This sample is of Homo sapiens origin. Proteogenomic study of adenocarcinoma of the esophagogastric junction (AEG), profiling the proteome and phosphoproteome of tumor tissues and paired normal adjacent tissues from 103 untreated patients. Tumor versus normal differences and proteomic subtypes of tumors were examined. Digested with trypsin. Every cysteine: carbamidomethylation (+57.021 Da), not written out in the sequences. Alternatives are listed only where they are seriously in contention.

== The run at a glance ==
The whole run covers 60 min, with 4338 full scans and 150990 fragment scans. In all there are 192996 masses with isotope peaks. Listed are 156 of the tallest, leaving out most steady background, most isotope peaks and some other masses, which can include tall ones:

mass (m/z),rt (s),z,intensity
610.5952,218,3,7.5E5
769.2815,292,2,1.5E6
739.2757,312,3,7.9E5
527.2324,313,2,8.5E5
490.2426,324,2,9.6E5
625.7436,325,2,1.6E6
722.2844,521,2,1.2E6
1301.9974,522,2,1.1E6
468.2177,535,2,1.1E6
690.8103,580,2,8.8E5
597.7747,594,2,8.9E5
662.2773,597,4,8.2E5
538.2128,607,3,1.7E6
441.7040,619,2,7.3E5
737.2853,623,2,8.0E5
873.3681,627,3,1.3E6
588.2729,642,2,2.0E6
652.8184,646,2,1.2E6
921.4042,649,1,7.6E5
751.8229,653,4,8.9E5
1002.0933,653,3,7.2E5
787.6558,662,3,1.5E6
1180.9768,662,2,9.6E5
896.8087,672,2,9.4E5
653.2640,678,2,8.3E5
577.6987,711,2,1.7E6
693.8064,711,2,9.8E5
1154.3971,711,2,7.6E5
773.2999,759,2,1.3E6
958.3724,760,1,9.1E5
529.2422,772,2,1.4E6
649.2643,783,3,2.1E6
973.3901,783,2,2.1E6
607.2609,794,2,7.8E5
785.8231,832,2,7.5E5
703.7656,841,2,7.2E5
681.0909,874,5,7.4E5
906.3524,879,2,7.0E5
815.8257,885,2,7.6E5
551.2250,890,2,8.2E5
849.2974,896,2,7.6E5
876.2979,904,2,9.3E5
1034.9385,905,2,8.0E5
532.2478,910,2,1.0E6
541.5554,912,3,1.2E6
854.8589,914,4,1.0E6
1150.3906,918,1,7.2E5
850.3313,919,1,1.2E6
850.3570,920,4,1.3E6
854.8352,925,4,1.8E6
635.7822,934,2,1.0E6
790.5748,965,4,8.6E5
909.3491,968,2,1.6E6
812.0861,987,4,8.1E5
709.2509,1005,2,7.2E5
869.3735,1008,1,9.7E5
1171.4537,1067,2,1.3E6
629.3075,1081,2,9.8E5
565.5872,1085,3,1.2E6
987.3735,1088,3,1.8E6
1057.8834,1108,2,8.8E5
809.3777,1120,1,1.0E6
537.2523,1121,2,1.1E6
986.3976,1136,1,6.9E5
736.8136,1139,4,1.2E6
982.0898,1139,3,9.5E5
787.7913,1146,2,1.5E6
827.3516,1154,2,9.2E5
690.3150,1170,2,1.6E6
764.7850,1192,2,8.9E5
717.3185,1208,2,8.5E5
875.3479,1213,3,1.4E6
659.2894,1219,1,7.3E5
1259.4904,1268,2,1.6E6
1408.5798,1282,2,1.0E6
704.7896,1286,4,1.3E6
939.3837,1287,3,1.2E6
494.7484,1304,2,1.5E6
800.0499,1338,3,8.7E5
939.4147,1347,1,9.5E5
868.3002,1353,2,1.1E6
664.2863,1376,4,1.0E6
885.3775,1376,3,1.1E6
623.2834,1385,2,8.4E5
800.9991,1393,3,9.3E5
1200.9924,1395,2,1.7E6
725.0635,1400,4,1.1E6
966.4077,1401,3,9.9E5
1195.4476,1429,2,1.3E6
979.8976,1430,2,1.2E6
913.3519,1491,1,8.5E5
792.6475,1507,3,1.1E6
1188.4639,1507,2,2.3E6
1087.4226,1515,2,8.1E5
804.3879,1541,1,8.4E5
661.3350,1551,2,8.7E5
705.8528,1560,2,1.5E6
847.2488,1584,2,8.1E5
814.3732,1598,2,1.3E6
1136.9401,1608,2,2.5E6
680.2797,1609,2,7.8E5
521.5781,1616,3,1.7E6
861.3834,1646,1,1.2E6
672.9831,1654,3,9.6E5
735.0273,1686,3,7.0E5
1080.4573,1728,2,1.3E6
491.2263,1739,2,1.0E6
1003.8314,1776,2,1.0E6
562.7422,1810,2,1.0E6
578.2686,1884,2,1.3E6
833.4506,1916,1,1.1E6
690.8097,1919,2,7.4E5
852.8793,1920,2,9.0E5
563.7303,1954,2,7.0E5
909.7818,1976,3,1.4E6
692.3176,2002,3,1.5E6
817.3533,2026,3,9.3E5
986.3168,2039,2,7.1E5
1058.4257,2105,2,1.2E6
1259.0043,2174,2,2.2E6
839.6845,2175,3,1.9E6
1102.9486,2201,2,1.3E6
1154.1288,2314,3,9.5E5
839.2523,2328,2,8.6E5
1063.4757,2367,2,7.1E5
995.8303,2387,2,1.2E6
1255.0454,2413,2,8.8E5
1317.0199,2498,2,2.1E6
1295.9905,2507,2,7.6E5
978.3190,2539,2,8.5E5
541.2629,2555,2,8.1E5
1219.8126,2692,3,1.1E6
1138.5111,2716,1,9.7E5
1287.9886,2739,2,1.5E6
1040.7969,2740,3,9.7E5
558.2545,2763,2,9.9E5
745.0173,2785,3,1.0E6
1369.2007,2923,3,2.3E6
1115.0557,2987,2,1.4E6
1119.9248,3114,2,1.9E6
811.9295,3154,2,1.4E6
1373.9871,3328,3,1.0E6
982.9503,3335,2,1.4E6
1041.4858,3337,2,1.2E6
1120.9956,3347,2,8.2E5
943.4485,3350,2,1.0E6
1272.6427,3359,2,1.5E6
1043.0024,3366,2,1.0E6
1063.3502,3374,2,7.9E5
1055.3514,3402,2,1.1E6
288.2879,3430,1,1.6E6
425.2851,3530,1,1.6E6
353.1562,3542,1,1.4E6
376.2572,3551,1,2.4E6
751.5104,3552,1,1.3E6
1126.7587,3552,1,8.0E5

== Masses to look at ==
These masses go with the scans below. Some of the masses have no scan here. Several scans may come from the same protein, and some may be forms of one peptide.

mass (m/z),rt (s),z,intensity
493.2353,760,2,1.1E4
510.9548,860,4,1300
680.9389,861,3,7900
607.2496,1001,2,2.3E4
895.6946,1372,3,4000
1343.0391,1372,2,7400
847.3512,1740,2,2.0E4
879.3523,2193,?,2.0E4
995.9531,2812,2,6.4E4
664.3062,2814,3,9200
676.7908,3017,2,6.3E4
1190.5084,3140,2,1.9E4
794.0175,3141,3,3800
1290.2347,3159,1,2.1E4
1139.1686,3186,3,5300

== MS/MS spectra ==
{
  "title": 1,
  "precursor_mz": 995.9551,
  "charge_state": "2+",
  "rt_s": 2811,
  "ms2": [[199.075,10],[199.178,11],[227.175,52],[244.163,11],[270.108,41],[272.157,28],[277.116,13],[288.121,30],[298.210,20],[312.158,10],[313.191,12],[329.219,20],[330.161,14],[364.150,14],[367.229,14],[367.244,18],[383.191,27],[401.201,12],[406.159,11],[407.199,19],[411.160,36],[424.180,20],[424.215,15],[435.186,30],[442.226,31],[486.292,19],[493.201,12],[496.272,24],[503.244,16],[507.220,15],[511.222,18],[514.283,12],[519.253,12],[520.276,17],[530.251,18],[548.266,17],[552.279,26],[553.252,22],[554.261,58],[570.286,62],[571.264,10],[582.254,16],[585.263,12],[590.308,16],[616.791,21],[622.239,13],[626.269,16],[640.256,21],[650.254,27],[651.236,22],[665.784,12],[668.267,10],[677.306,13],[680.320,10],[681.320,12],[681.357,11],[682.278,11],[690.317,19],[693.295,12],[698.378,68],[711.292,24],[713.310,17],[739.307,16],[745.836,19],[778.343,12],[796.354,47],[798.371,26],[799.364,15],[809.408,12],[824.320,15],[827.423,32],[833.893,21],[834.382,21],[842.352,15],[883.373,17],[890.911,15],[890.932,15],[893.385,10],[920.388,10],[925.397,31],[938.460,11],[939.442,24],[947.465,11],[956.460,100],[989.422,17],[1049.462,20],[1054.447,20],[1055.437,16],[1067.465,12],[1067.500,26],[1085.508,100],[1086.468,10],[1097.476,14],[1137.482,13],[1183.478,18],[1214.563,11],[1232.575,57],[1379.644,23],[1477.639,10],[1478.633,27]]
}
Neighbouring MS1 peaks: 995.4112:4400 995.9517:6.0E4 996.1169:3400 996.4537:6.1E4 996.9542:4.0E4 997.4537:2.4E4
Ranked matches: {"ILASEFFEEEKQES[+79.9663]PK": 0.99}
Protein: PHD finger protein 3 (PHF3, Q92576)
Marked peaks:
- 1085.508: y9-H3PO4
- 956.460: y8-H3PO4
- 698.378: y6-H3PO4
- 570.286: y5-H3PO4
- 1232.575: y10-H3PO4
- 227.175: b2
- 796.354: y6
- 411.160: y3
- 827.423: y7-H3PO4
- 925.397: y7
- 442.226: y4-H3PO4
- 435.186: int. ASEF
- 272.157: int. LAS
- 650.254: y5-H2O
- 798.371: y13-H3PO4²⁺
- 496.272: b5-H2O
- 1379.644: y11-H3PO4
- 651.236: y5-NH3
- 616.791: y10-H3PO4²⁺
- 833.893: y14-H3PO4²⁺
- 1054.447: y8
- 298.210: b3
- 690.317: y11-H3PO4²⁺
- 486.292: a5
- 1183.478: y9
- 739.307: y11²⁺
- 364.150: int. SEF
- 367.229: b4-H2O
- 277.116: int. EF
- 665.784: y10²⁺
- 313.191: y3-H3PO4
- 514.283: b5
- 401.201: int. LASE
- 778.343: y6-H2O
- 199.178: a2
- 244.163: y2
- 406.159: int. FEE
- 668.267: y5
- 1477.639: y11

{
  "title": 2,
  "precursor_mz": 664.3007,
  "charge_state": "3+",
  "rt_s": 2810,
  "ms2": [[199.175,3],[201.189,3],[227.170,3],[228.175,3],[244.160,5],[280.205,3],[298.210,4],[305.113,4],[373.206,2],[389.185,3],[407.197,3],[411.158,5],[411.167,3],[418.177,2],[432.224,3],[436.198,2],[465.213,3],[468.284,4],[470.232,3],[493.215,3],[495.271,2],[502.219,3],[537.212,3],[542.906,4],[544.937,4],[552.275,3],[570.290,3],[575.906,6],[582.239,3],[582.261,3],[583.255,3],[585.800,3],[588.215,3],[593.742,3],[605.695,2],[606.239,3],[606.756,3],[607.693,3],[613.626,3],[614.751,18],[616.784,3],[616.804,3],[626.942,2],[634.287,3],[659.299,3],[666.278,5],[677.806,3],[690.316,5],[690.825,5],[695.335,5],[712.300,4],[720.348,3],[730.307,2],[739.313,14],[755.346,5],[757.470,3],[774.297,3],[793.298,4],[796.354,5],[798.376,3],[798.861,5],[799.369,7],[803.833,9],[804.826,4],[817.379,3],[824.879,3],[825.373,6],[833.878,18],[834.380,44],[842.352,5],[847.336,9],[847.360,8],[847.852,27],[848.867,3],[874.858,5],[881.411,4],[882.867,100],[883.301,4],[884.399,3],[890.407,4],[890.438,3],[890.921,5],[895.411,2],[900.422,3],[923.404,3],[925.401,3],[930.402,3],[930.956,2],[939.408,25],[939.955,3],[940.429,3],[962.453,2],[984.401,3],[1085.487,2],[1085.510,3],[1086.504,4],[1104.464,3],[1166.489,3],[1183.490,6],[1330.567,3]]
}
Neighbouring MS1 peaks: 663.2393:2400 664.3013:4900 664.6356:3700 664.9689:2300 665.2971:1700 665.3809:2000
The same neutral mass as scan 1, in a different charge state and at about the same time. Shared peaks include that scan's b3, y3, y6, y7, y9 and y11²⁺.
Ranked matches: {"ILASEFFEEEKQES[+79.9663]PK": 0.99}
Protein: PHD finger protein 3 (PHF3, Q92576)
Marked peaks:
- 882.867: y14²⁺
- 939.408: y15²⁺
- 833.878: y14-H3PO4²⁺
- 739.313: y11²⁺
- 803.833: y12²⁺
- 847.360: y13²⁺
- 825.373: b14-H3PO4²⁺
- 1183.490: y9
- 796.354: y6
- 690.316: y11-H3PO4²⁺
- 298.210: b3
- 1086.504: y9-H3PO4 M+1
- 570.290: y5-H3PO4
- 411.167: y3
- 1330.567: y10
- 925.401: y7
- 1085.510: y9-H3PO4
- 890.438: y15-H3PO4²⁺
- 616.784: y10-H3PO4²⁺
- 930.402: y15-H2O²⁺
- 798.376: y13-H3PO4²⁺
- 280.205: b3-H2O
- 730.307: y11-H2O²⁺

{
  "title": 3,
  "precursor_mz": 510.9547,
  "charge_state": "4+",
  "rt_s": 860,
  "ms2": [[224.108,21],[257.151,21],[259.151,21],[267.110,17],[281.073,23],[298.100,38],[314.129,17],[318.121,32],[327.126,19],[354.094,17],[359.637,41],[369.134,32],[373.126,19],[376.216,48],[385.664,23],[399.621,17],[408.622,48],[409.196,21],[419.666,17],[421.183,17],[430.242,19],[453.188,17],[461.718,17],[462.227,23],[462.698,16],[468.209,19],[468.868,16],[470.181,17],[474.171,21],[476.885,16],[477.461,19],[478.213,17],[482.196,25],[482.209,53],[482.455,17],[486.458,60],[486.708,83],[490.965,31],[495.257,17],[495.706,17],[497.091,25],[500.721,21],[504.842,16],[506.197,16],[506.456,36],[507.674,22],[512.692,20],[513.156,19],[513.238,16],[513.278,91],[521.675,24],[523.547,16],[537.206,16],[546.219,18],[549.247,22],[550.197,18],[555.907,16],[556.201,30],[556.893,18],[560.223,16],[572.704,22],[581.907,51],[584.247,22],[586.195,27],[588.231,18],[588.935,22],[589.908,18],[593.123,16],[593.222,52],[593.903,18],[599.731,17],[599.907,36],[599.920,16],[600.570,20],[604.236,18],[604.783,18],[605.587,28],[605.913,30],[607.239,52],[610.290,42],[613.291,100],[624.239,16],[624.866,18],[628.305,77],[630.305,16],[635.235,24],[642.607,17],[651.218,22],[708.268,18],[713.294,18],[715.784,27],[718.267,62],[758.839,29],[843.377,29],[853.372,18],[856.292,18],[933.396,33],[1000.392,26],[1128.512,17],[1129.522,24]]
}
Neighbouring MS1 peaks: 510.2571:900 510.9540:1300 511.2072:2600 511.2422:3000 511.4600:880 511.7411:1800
Ranked matches: {"CHAEHT[+79.9663]PEEEIDHTGAK": 0.99}
Protein: Heat shock 70 kDa protein 4L (HSPA4L, O95757)
Marked peaks:
- 613.291: y11²⁺
- 513.278: y5
- 486.708: precursor-H3PO4⁴⁺ M+1
- 628.305: y6
- 718.267: b6-H3PO4
- 486.458: precursor-H3PO4⁴⁺
- 607.239: a5
- 581.907: y15³⁺
- 376.216: y4
- 408.622: b6²⁺
- 610.290: y6-H2O
- 359.637: b6-H3PO4²⁺
- 298.100: b2
- 506.456: precursor-H2O⁴⁺
- 318.121: b5²⁺
- 369.134: b3
- 715.784: b12-H3PO4²⁺
- 586.195: b9²⁺
- 635.235: b5
- 521.675: b8²⁺
- 409.196: y11³⁺
- 604.783: y11-NH3²⁺
- 713.294: int. PEEEID
- 399.621: b6-H2O²⁺
- 1128.512: y10
- 537.206: b9-H3PO4²⁺

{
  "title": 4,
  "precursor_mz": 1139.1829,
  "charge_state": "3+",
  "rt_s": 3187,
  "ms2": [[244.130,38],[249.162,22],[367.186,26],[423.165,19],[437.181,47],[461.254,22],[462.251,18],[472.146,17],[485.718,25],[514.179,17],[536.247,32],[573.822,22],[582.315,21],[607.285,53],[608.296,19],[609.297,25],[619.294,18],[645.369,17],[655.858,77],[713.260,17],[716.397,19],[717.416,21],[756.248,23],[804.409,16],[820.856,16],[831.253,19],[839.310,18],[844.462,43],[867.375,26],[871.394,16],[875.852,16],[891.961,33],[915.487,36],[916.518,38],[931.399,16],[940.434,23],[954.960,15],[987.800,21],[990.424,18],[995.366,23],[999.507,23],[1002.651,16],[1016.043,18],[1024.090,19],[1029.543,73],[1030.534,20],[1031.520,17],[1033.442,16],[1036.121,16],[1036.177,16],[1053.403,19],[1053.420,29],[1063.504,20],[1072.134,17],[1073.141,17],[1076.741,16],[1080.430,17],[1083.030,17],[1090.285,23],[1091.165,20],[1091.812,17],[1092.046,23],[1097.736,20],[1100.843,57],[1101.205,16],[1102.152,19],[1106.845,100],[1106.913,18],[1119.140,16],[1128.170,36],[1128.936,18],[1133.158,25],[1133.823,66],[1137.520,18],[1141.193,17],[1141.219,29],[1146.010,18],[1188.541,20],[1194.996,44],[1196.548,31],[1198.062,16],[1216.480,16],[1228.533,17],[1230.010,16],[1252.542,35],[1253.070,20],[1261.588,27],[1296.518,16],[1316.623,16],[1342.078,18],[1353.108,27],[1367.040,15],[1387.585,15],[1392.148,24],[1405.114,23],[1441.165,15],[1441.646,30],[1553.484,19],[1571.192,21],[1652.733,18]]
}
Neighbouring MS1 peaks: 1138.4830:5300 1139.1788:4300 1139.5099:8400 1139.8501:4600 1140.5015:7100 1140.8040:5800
Ranked matches: {"IYCVACQELDS[+79.9663]DVDKDNPALNAQAALSQAR": 0.90}
Protein: Protein ZNRD2 (ZNRD2, O60232)
Marked peaks:
- 655.858: y13²⁺
- 1029.543: y10
- 607.285: b5
- 437.181: b3
- 844.462: y8
- 915.487: y9
- 1252.542: b10
- 891.961: y17²⁺
- 536.247: b4
- 1196.548: y22²⁺
- 1053.420: b17²⁺
- 1133.158: precursor-H2O³⁺
- 1405.114: y25²⁺
- 249.162: a2
- 461.254: y4
- 716.397: y7
- 423.165: int. YCV
- 1342.078: b23-NH3²⁺
- 1128.936: b19-NH3²⁺
- 1137.520: b9
- 645.369: y6
- 1316.623: y24-NH3²⁺
- 1441.165: y27-H3PO4²⁺

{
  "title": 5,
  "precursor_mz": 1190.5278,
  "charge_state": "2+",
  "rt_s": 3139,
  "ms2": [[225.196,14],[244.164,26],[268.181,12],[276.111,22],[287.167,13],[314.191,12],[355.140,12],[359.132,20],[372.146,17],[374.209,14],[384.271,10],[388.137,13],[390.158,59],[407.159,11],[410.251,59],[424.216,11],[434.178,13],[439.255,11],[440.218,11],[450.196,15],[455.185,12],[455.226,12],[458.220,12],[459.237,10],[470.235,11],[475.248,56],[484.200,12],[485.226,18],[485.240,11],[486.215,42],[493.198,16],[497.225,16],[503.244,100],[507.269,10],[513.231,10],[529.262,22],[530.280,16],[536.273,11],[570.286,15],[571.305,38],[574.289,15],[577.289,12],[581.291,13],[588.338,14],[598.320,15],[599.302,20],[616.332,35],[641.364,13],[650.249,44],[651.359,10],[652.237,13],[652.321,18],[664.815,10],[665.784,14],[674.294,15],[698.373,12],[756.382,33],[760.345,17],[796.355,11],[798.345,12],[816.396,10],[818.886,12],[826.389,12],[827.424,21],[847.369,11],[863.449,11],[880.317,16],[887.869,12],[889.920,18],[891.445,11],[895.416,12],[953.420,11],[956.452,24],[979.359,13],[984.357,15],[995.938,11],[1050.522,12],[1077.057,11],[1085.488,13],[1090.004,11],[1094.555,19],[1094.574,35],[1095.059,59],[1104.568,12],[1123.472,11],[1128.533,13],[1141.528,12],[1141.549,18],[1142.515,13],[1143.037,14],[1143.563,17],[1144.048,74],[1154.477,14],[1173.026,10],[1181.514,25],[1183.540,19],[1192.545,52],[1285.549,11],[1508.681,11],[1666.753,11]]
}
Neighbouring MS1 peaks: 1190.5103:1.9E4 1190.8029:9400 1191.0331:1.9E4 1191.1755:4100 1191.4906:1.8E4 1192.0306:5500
Compared with scan 1, the neutral mass is about 389.15 Da heavier. The peaks in common include scan 1's y2, y6 and y10²⁺. Shifted by that mass: that scan's b2 to 616.332 (b6 here).
Ranked matches: {"STSNILASEFFEEEKQES[+79.9663]PK": 0.99}
Protein: PHD finger protein 3 (PHF3, Q92576)
Marked peaks:
- 503.244: b5
- 390.158: b4
- 475.248: a5
- 650.249: y5-H2O
- 486.215: b5-NH3
- 616.332: b6
- 756.382: b8-H2O
- 244.164: y2
- 1181.514: precursor-H2O²⁺
- 956.452: y8-H3PO4
- 827.424: y7-H3PO4
- 599.302: b6-NH3
- 1141.549: precursor-H3PO4²⁺
- 372.146: b4-H2O
- 598.320: b6-H2O
- 570.286: y5-H3PO4
- 665.784: y10²⁺
- 698.373: y6-H3PO4
- 1050.522: b10
- 847.369: y13²⁺
- 485.240: b5-H2O
- 995.938: y16²⁺
- 1508.681: y12-H3PO4
- 1666.753: y14-H3PO4
- 796.355: y6

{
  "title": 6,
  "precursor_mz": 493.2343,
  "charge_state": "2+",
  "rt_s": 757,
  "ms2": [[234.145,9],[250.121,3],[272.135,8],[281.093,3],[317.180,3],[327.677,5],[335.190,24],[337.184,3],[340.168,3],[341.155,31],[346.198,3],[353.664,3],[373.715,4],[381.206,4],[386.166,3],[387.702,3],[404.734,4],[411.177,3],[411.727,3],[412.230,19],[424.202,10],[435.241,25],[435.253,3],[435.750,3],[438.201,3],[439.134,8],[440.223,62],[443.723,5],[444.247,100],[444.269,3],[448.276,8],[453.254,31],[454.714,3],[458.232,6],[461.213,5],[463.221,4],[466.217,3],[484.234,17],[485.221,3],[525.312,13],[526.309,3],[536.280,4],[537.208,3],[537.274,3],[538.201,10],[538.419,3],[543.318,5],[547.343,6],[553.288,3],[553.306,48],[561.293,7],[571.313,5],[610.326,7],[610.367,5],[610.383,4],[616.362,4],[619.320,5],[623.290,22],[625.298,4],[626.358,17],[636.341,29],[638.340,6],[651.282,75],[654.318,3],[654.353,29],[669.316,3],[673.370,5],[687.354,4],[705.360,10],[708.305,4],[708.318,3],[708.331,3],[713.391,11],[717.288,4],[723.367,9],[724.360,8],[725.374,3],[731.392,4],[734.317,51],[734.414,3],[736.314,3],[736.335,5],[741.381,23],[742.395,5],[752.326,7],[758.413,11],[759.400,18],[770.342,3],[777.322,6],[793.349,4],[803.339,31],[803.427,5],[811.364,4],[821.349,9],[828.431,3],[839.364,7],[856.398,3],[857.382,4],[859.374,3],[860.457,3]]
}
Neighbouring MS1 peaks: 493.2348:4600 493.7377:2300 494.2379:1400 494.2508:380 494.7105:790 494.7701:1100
Ranked matches: {"RDS[+79.9663]VLTSK": 0.99}
Protein: DnaJ homolog subfamily C member 8 (DNAJC8, O75937)
Marked peaks:
- 444.247: precursor-H3PO4²⁺
- 651.282: b5
- 440.223: b4-H3PO4
- 734.317: b6-H2O
- 553.306: b5-H3PO4
- 341.155: b3-H3PO4
- 654.353: b6-H3PO4
- 335.190: y3
- 741.381: b7-H3PO4
- 623.290: a5
- 484.234: precursor-H2O²⁺
- 538.201: b4
- 234.145: y2
- 821.349: b7-H2O
- 448.276: y4
- 272.135: b2
- 439.134: b3
- 839.364: b7
- 752.326: b6
- 547.343: y5
- 327.677: b6-H3PO4²⁺
- 731.392: y7-H3PO4
- 811.364: y7-H2O
- 616.362: y6-H3PO4
- 317.180: y3-H2O
- 411.177: b7-H2O²⁺

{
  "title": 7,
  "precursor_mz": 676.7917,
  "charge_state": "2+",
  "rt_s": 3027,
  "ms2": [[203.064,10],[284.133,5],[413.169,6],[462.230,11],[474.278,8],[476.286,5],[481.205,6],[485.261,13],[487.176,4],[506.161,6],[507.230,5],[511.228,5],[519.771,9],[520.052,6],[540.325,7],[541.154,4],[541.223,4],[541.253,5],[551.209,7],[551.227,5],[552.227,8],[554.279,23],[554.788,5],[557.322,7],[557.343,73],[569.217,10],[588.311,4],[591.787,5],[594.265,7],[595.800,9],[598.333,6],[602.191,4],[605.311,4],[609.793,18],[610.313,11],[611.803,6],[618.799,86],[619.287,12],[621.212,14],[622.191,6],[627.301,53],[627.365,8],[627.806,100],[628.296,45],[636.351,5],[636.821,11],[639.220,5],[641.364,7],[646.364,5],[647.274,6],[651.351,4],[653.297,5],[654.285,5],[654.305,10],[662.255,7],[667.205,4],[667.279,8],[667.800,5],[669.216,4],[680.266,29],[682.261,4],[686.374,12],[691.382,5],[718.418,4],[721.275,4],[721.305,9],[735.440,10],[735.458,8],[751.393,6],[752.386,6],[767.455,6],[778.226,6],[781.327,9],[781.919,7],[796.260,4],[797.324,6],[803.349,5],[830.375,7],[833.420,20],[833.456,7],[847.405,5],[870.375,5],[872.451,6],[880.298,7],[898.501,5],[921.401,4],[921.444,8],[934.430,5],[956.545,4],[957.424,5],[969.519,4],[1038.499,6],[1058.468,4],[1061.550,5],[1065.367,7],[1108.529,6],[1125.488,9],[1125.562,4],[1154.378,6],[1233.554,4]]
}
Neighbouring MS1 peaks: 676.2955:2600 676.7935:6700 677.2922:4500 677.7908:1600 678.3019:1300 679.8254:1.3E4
Ranked matches: {"[+42.0106]-SSS[+79.9663]PWEPATLR": 0.85, "[+42.0106]-S[+79.9663]SSPWEPATLR": 0.05, "[+42.0106]-SS[+79.9663]SPWEPATLR": 0.05}
Protein: Sterol carrier protein 2 (SCP2, P22307)
Marked peaks for the first candidate:
- 627.806: precursor-H3PO4²⁺
- 557.343: y5
- 485.261: y8²⁺
- 686.374: y6
- 519.771: y9-H3PO4²⁺
- 540.325: y5-NH3
- 872.451: y7
- 639.220: a5
- 667.800: precursor-H2O²⁺
- 667.205: b5
- 969.519: y8
- 796.260: b6
- 1125.562: y10-H3PO4

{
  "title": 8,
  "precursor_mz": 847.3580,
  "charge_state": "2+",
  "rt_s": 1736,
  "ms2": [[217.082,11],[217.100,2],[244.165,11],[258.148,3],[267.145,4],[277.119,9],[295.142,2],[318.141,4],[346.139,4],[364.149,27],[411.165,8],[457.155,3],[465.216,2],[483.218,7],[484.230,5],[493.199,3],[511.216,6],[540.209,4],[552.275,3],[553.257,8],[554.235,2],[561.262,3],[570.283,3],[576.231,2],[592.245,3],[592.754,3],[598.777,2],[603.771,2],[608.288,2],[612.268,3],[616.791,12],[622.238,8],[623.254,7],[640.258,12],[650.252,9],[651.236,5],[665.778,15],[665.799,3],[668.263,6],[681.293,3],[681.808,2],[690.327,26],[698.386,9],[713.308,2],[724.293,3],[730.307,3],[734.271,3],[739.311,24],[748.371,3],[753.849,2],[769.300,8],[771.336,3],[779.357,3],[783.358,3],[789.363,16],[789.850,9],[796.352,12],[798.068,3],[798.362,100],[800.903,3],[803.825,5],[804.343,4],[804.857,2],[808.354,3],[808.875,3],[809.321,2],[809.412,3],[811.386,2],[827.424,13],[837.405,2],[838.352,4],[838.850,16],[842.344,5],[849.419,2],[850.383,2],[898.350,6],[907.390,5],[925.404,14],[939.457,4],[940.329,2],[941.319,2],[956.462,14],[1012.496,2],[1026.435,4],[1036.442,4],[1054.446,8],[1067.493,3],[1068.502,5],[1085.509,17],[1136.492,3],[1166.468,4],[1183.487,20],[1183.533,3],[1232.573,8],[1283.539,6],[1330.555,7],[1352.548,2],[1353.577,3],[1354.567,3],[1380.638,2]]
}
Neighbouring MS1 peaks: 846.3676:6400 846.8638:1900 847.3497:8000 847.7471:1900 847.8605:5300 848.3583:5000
Relative to scan 2, this peptide measures about 297.18 Da lighter. Shared peaks include scan 2's y3, y6, y7, y9, y10, y11²⁺ and y12²⁺.
Ranked matches: {"SEFFEEEKQES[+79.9663]PK": 0.99}
Protein: PHD finger protein 3 (PHF3, Q92576)
Marked peaks:
- 798.362: precursor-H3PO4²⁺
- 364.149: b3
- 690.327: y11-H3PO4²⁺
- 739.311: y11²⁺
- 1183.487: y9
- 1085.509: y9-H3PO4
- 838.850: precursor-NH3²⁺
- 665.778: y10²⁺
- 925.404: y7
- 956.462: y8-H3PO4
- 827.424: y7-H3PO4
- 796.352: y6
- 616.791: y10-H3PO4²⁺
- 640.258: b5
- 244.165: y2
- 217.082: b2
- 650.252: y5-H2O
- 698.386: y6-H3PO4
- 277.119: int. EF
- 411.165: y3
- 1232.573: y10-H3PO4
- 1054.446: y8
- 769.300: b6
- 1330.555: y10
- 898.350: b7
- 668.263: y5
- 1283.539: b10
- 511.216: b4
- 803.825: y12²⁺
- 651.236: y5-NH3
- 907.390: y7-H2O
- 540.209: y4
- 1166.468: y9-NH3
- 1036.442: y8-H2O
- 346.139: b3-H2O
- 1026.435: b8
- 838.352: precursor-H2O²⁺
- 612.268: a5
- 493.199: b4-H2O
- 592.245: y9²⁺
- 730.307: y11-H2O²⁺
- 1136.492: b9-H2O
- 570.283: y5-H3PO4
- 295.142: int. FF
- 1352.548: b11-H3PO4

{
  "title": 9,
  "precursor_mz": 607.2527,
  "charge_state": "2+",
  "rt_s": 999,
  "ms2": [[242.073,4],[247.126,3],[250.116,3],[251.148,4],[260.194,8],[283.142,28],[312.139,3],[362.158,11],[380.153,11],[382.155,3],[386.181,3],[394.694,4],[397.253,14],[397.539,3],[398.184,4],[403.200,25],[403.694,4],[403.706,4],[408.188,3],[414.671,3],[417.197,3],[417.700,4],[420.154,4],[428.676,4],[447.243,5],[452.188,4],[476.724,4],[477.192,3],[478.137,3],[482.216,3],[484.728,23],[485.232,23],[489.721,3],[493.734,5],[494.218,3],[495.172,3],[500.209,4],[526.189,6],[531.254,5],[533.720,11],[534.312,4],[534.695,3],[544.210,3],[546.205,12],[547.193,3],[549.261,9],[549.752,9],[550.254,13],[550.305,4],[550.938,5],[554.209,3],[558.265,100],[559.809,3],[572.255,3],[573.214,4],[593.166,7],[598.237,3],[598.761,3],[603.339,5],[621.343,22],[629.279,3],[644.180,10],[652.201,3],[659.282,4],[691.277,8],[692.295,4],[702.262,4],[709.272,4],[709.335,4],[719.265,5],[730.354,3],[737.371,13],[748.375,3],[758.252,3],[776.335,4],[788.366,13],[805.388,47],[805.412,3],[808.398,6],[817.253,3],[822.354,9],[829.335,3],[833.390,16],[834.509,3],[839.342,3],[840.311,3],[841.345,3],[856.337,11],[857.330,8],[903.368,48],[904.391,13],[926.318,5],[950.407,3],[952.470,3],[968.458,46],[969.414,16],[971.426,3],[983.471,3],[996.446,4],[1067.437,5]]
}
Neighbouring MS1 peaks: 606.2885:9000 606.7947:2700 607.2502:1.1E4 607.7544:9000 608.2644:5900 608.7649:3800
Ranked matches: {"FYS[+79.9663]DSHHLK": 0.99}
Protein: PHD finger protein 3 (PHF3, Q92576)
Marked peaks:
- 558.265: precursor-H3PO4²⁺
- 903.368: y7
- 805.388: y7-H3PO4
- 968.458: y8-H3PO4
- 283.142: a2
- 403.200: y7-H3PO4²⁺
- 485.232: y8-H3PO4²⁺ M+1
- 484.728: y8-H3PO4²⁺
- 621.343: y5
- 969.414: b8-H3PO4
- 397.253: y3
- 362.158: int. SHH
- 856.337: b7-H3PO4
- 380.153: b3-H3PO4
- 533.720: y8²⁺
- 260.194: y2
- 593.166: b4
- 603.339: y5-H2O
- 534.312: y4
- 452.188: y7²⁺
- 251.148: int. HL
- 428.676: b7-H3PO4²⁺
- 817.253: b6
- 478.137: b3

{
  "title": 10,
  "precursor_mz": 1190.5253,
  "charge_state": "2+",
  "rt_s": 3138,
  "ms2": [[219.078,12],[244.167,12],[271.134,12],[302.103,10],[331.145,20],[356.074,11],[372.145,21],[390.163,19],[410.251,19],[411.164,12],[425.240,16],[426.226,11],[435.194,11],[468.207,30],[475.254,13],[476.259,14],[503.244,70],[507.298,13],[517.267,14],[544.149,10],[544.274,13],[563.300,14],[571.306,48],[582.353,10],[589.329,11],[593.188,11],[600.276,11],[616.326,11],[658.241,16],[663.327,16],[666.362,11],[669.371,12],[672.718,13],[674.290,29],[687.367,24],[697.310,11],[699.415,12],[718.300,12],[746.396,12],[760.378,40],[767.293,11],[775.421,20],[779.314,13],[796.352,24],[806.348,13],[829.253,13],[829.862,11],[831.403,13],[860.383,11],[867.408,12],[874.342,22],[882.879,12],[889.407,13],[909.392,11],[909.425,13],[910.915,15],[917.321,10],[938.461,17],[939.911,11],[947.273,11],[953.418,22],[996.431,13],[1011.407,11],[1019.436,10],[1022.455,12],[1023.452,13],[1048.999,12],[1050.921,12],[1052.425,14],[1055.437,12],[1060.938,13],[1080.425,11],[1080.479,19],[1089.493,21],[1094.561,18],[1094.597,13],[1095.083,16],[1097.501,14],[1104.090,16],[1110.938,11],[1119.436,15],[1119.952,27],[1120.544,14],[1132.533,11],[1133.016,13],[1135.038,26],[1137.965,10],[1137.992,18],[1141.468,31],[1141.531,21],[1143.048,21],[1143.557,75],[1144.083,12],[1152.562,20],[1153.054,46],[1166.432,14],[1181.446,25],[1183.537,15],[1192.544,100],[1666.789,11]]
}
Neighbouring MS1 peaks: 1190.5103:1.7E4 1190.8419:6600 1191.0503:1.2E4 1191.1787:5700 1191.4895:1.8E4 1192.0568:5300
Ranked matches: {"STSNILASEFFEEEKQES[+79.9663]PK": 0.50}
Protein: PHD finger protein 3 (PHF3, Q92576), if the peptide is right
Marked peaks:
- 503.244: b5
- 687.367: b7
- 796.352: y6
- 874.342: y14-NH3²⁺
- 372.145: b4-H2O
- 1141.531: precursor-H3PO4²⁺
- 390.163: b4
- 1137.992: y19-H2O²⁺
- 475.254: a5
- 244.167: y2
- 882.879: y14²⁺
- 411.164: y3
- 1666.789: y14-H3PO4
- 616.326: b6

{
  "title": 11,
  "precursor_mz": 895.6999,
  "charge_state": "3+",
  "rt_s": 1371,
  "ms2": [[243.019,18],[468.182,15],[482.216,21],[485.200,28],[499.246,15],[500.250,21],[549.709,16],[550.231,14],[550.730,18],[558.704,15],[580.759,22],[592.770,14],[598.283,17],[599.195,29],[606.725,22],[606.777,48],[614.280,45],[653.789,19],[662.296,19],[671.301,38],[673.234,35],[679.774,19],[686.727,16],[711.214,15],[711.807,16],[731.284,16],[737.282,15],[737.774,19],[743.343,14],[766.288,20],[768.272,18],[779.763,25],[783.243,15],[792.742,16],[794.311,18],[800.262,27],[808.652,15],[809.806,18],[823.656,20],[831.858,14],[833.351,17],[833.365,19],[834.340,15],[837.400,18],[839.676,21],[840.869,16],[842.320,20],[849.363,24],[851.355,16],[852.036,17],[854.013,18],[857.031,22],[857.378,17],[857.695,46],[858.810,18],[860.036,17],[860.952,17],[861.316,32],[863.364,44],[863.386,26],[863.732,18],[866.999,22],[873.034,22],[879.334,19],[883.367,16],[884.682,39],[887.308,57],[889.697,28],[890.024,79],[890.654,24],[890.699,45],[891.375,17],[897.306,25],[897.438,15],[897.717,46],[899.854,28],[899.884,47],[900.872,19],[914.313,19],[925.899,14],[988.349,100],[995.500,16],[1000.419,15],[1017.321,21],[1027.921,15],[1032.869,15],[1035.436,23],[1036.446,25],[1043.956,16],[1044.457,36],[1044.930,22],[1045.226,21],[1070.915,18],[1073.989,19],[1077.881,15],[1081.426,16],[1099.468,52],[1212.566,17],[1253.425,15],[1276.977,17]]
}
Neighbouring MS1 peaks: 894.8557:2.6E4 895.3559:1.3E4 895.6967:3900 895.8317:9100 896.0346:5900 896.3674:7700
Ranked matches: {"QLQEDQENNLQDNQTSNSS[+79.9663]PCR": 0.85}
Protein: PHD finger protein 3 (PHF3, Q92576)
Marked peaks:
- 988.349: y8
- 890.024: precursor-NH3³⁺
- 887.308: y7
- 1099.468: b9
- 614.280: b5
- 673.234: y11²⁺
- 599.195: y4
- 889.697: precursor-H2O³⁺
- 800.262: y6
- 1044.930: y18-H3PO4²⁺
- 606.725: y10-H2O²⁺
- 482.216: b4-NH3
- 842.320: y14-NH3²⁺
- 1212.566: b10
- 549.709: y9-H2O²⁺
- 1081.426: b9-H2O
- 783.243: y6-NH3
- 499.246: b4
- 558.704: y9²⁺
- 737.282: y12²⁺

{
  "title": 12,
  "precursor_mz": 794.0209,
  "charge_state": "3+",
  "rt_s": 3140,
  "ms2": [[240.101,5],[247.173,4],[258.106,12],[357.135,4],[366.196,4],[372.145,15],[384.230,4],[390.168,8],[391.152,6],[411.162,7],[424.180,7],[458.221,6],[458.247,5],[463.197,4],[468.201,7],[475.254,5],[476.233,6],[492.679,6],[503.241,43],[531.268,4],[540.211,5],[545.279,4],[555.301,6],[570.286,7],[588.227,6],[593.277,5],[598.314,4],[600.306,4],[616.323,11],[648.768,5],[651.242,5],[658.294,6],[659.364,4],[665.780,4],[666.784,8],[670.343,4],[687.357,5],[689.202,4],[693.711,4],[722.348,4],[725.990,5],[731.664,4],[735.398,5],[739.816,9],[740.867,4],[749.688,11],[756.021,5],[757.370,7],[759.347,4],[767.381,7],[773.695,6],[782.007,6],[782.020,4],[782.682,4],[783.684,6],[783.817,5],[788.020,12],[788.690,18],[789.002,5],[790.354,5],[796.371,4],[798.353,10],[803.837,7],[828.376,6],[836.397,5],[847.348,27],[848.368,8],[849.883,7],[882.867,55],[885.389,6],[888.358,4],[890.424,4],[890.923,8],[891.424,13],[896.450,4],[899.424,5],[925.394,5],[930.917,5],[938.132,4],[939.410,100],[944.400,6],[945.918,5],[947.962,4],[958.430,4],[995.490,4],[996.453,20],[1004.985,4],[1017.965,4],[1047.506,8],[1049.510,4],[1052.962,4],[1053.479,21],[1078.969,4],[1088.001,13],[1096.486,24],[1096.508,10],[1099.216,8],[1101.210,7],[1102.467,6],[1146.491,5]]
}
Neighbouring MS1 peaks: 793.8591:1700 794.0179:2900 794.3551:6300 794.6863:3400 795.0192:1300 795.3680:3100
Same neutral mass as scan 5, at another charge and at about the same time. The peaks in common include scan 5's b4, b5, b6, y6 and y10²⁺.
Ranked matches: {"STSNILASEFFEEEKQES[+79.9663]PK": 0.99}
Protein: PHD finger protein 3 (PHF3, Q92576)
Marked peaks:
- 939.410: y15²⁺
- 882.867: y14²⁺
- 503.241: b5
- 847.348: y13²⁺
- 1096.486: y18²⁺
- 372.145: b4-H2O
- 1088.001: y18-NH3²⁺
- 891.424: y15-H3PO4²⁺ M+2
- 788.020: precursor-H2O³⁺
- 258.106: b3-H2O
- 616.323: b6
- 798.353: y13-H3PO4²⁺
- 390.168: b4
- 1047.506: y18-H3PO4²⁺
- 890.923: y15-H3PO4²⁺ M+1
- 570.286: y5-H3PO4
- 757.370: b8-NH3
- 803.837: y12²⁺
- 411.162: y3
- 687.357: b7
- 540.211: y4
- 925.394: y7
- 651.242: y5-NH3
- 930.917: y15-NH3²⁺
- 665.780: y10²⁺
- 598.314: b6-H2O
- 890.424: y15-H3PO4²⁺
- 670.343: b7-NH3
- 463.197: y7²⁺
- 1052.962: y17²⁺
- 659.364: a7
- 796.371: y6

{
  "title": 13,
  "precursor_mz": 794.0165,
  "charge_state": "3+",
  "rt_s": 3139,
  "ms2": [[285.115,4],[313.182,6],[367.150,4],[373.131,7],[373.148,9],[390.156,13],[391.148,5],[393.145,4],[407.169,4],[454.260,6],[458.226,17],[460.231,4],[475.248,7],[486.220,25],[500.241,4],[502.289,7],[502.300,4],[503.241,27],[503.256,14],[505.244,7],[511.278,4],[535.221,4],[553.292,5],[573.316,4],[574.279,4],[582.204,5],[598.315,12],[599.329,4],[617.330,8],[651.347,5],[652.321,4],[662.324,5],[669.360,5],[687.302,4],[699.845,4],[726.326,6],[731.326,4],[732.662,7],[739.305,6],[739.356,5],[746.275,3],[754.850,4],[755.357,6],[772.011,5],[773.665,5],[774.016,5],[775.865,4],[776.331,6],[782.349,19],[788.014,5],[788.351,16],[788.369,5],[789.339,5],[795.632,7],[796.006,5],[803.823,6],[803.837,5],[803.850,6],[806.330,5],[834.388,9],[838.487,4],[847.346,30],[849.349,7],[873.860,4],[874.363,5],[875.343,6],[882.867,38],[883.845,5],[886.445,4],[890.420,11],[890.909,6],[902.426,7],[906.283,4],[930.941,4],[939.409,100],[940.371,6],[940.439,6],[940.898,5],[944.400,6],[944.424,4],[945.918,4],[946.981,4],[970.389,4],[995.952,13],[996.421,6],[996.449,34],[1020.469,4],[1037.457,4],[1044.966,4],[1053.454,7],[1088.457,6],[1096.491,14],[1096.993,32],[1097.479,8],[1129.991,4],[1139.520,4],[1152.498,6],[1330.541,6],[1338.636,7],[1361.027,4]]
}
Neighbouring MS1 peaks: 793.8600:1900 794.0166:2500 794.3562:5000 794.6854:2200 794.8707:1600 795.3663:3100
The same precursor as scan 12 and at about the same time. Recurring here: scan 12's b5, y12²⁺, y13²⁺, y14²⁺, y15²⁺ and y18²⁺.
Ranked matches: {"STSNILASEFFEEEKQES[+79.9663]PK": 0.90}
Protein: PHD finger protein 3 (PHF3, Q92576)
Marked peaks:
- 939.409: y15²⁺
- 882.867: y14²⁺
- 1096.993: y18²⁺ M+1
- 847.346: y13²⁺
- 503.241: b5
- 486.220: b5-NH3
- 788.351: precursor-NH3³⁺
- 1096.491: y18²⁺
- 390.156: b4
- 995.952: y16²⁺
- 598.315: b6-H2O
- 890.420: y15-H3PO4²⁺
- 373.131: b4-NH3
- 475.248: a5
- 313.182: y3-H3PO4
- 739.305: y11²⁺
- 755.357: y12-H3PO4²⁺ M+1
- 1330.541: y10
- 669.360: b7-H2O
- 874.363: y14-NH3²⁺
- 788.014: precursor-H2O³⁺
- 803.837: y12²⁺
- 393.145: y3-H2O
- 873.860: y14-H2O²⁺
- 754.850: y12-H3PO4²⁺
- 731.326: y18³⁺
- 946.981: y16-H3PO4²⁺

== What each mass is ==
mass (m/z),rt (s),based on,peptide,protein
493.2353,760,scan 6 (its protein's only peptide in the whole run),RDS[+79.9663]VLTSK,DNAJC8 (rests on one peptide)
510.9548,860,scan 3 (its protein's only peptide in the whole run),CHAEHT[+79.9663]PEEEIDHTGAK,HSPA4L (rests on one peptide)
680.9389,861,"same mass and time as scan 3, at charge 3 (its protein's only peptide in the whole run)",CHAEHT[+79.9663]PEEEIDHTGAK,HSPA4L (rests on one peptide)
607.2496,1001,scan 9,FYS[+79.9663]DSHHLK,PHF3
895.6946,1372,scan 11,QLQEDQENNLQDNQTSNSS[+79.9663]PCR,PHF3
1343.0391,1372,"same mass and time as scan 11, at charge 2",QLQEDQENNLQDNQTSNSS[+79.9663]PCR,PHF3
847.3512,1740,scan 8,SEFFEEEKQES[+79.9663]PK,PHF3
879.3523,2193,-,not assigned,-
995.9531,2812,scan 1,ILASEFFEEEKQES[+79.9663]PK,PHF3
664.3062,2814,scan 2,ILASEFFEEEKQES[+79.9663]PK,PHF3
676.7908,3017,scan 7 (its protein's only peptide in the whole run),[+42.0106]-SSS[+79.9663]PWEPATLR (site uncertain),SCP2 (rests on one peptide)
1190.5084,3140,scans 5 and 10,STSNILASEFFEEEKQES[+79.9663]PK,PHF3
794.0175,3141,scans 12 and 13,STSNILASEFFEEEKQES[+79.9663]PK,PHF3
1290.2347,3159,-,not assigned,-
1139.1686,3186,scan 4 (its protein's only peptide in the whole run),IYCVACQELDS[+79.9663]DVDKDNPALNAQAALSQAR,ZNRD2 (rests on one peptide)

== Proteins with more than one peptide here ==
- Scans 1, 2, 5, 8, 9, 11, 12 and 13: 5 peptides of PHD finger protein 3 (PHF3, Q92576). These scans cover residues 1161-1180, 1596-1617 and 1923-1931 of its 2039 residues. Scan 10 may belong here too.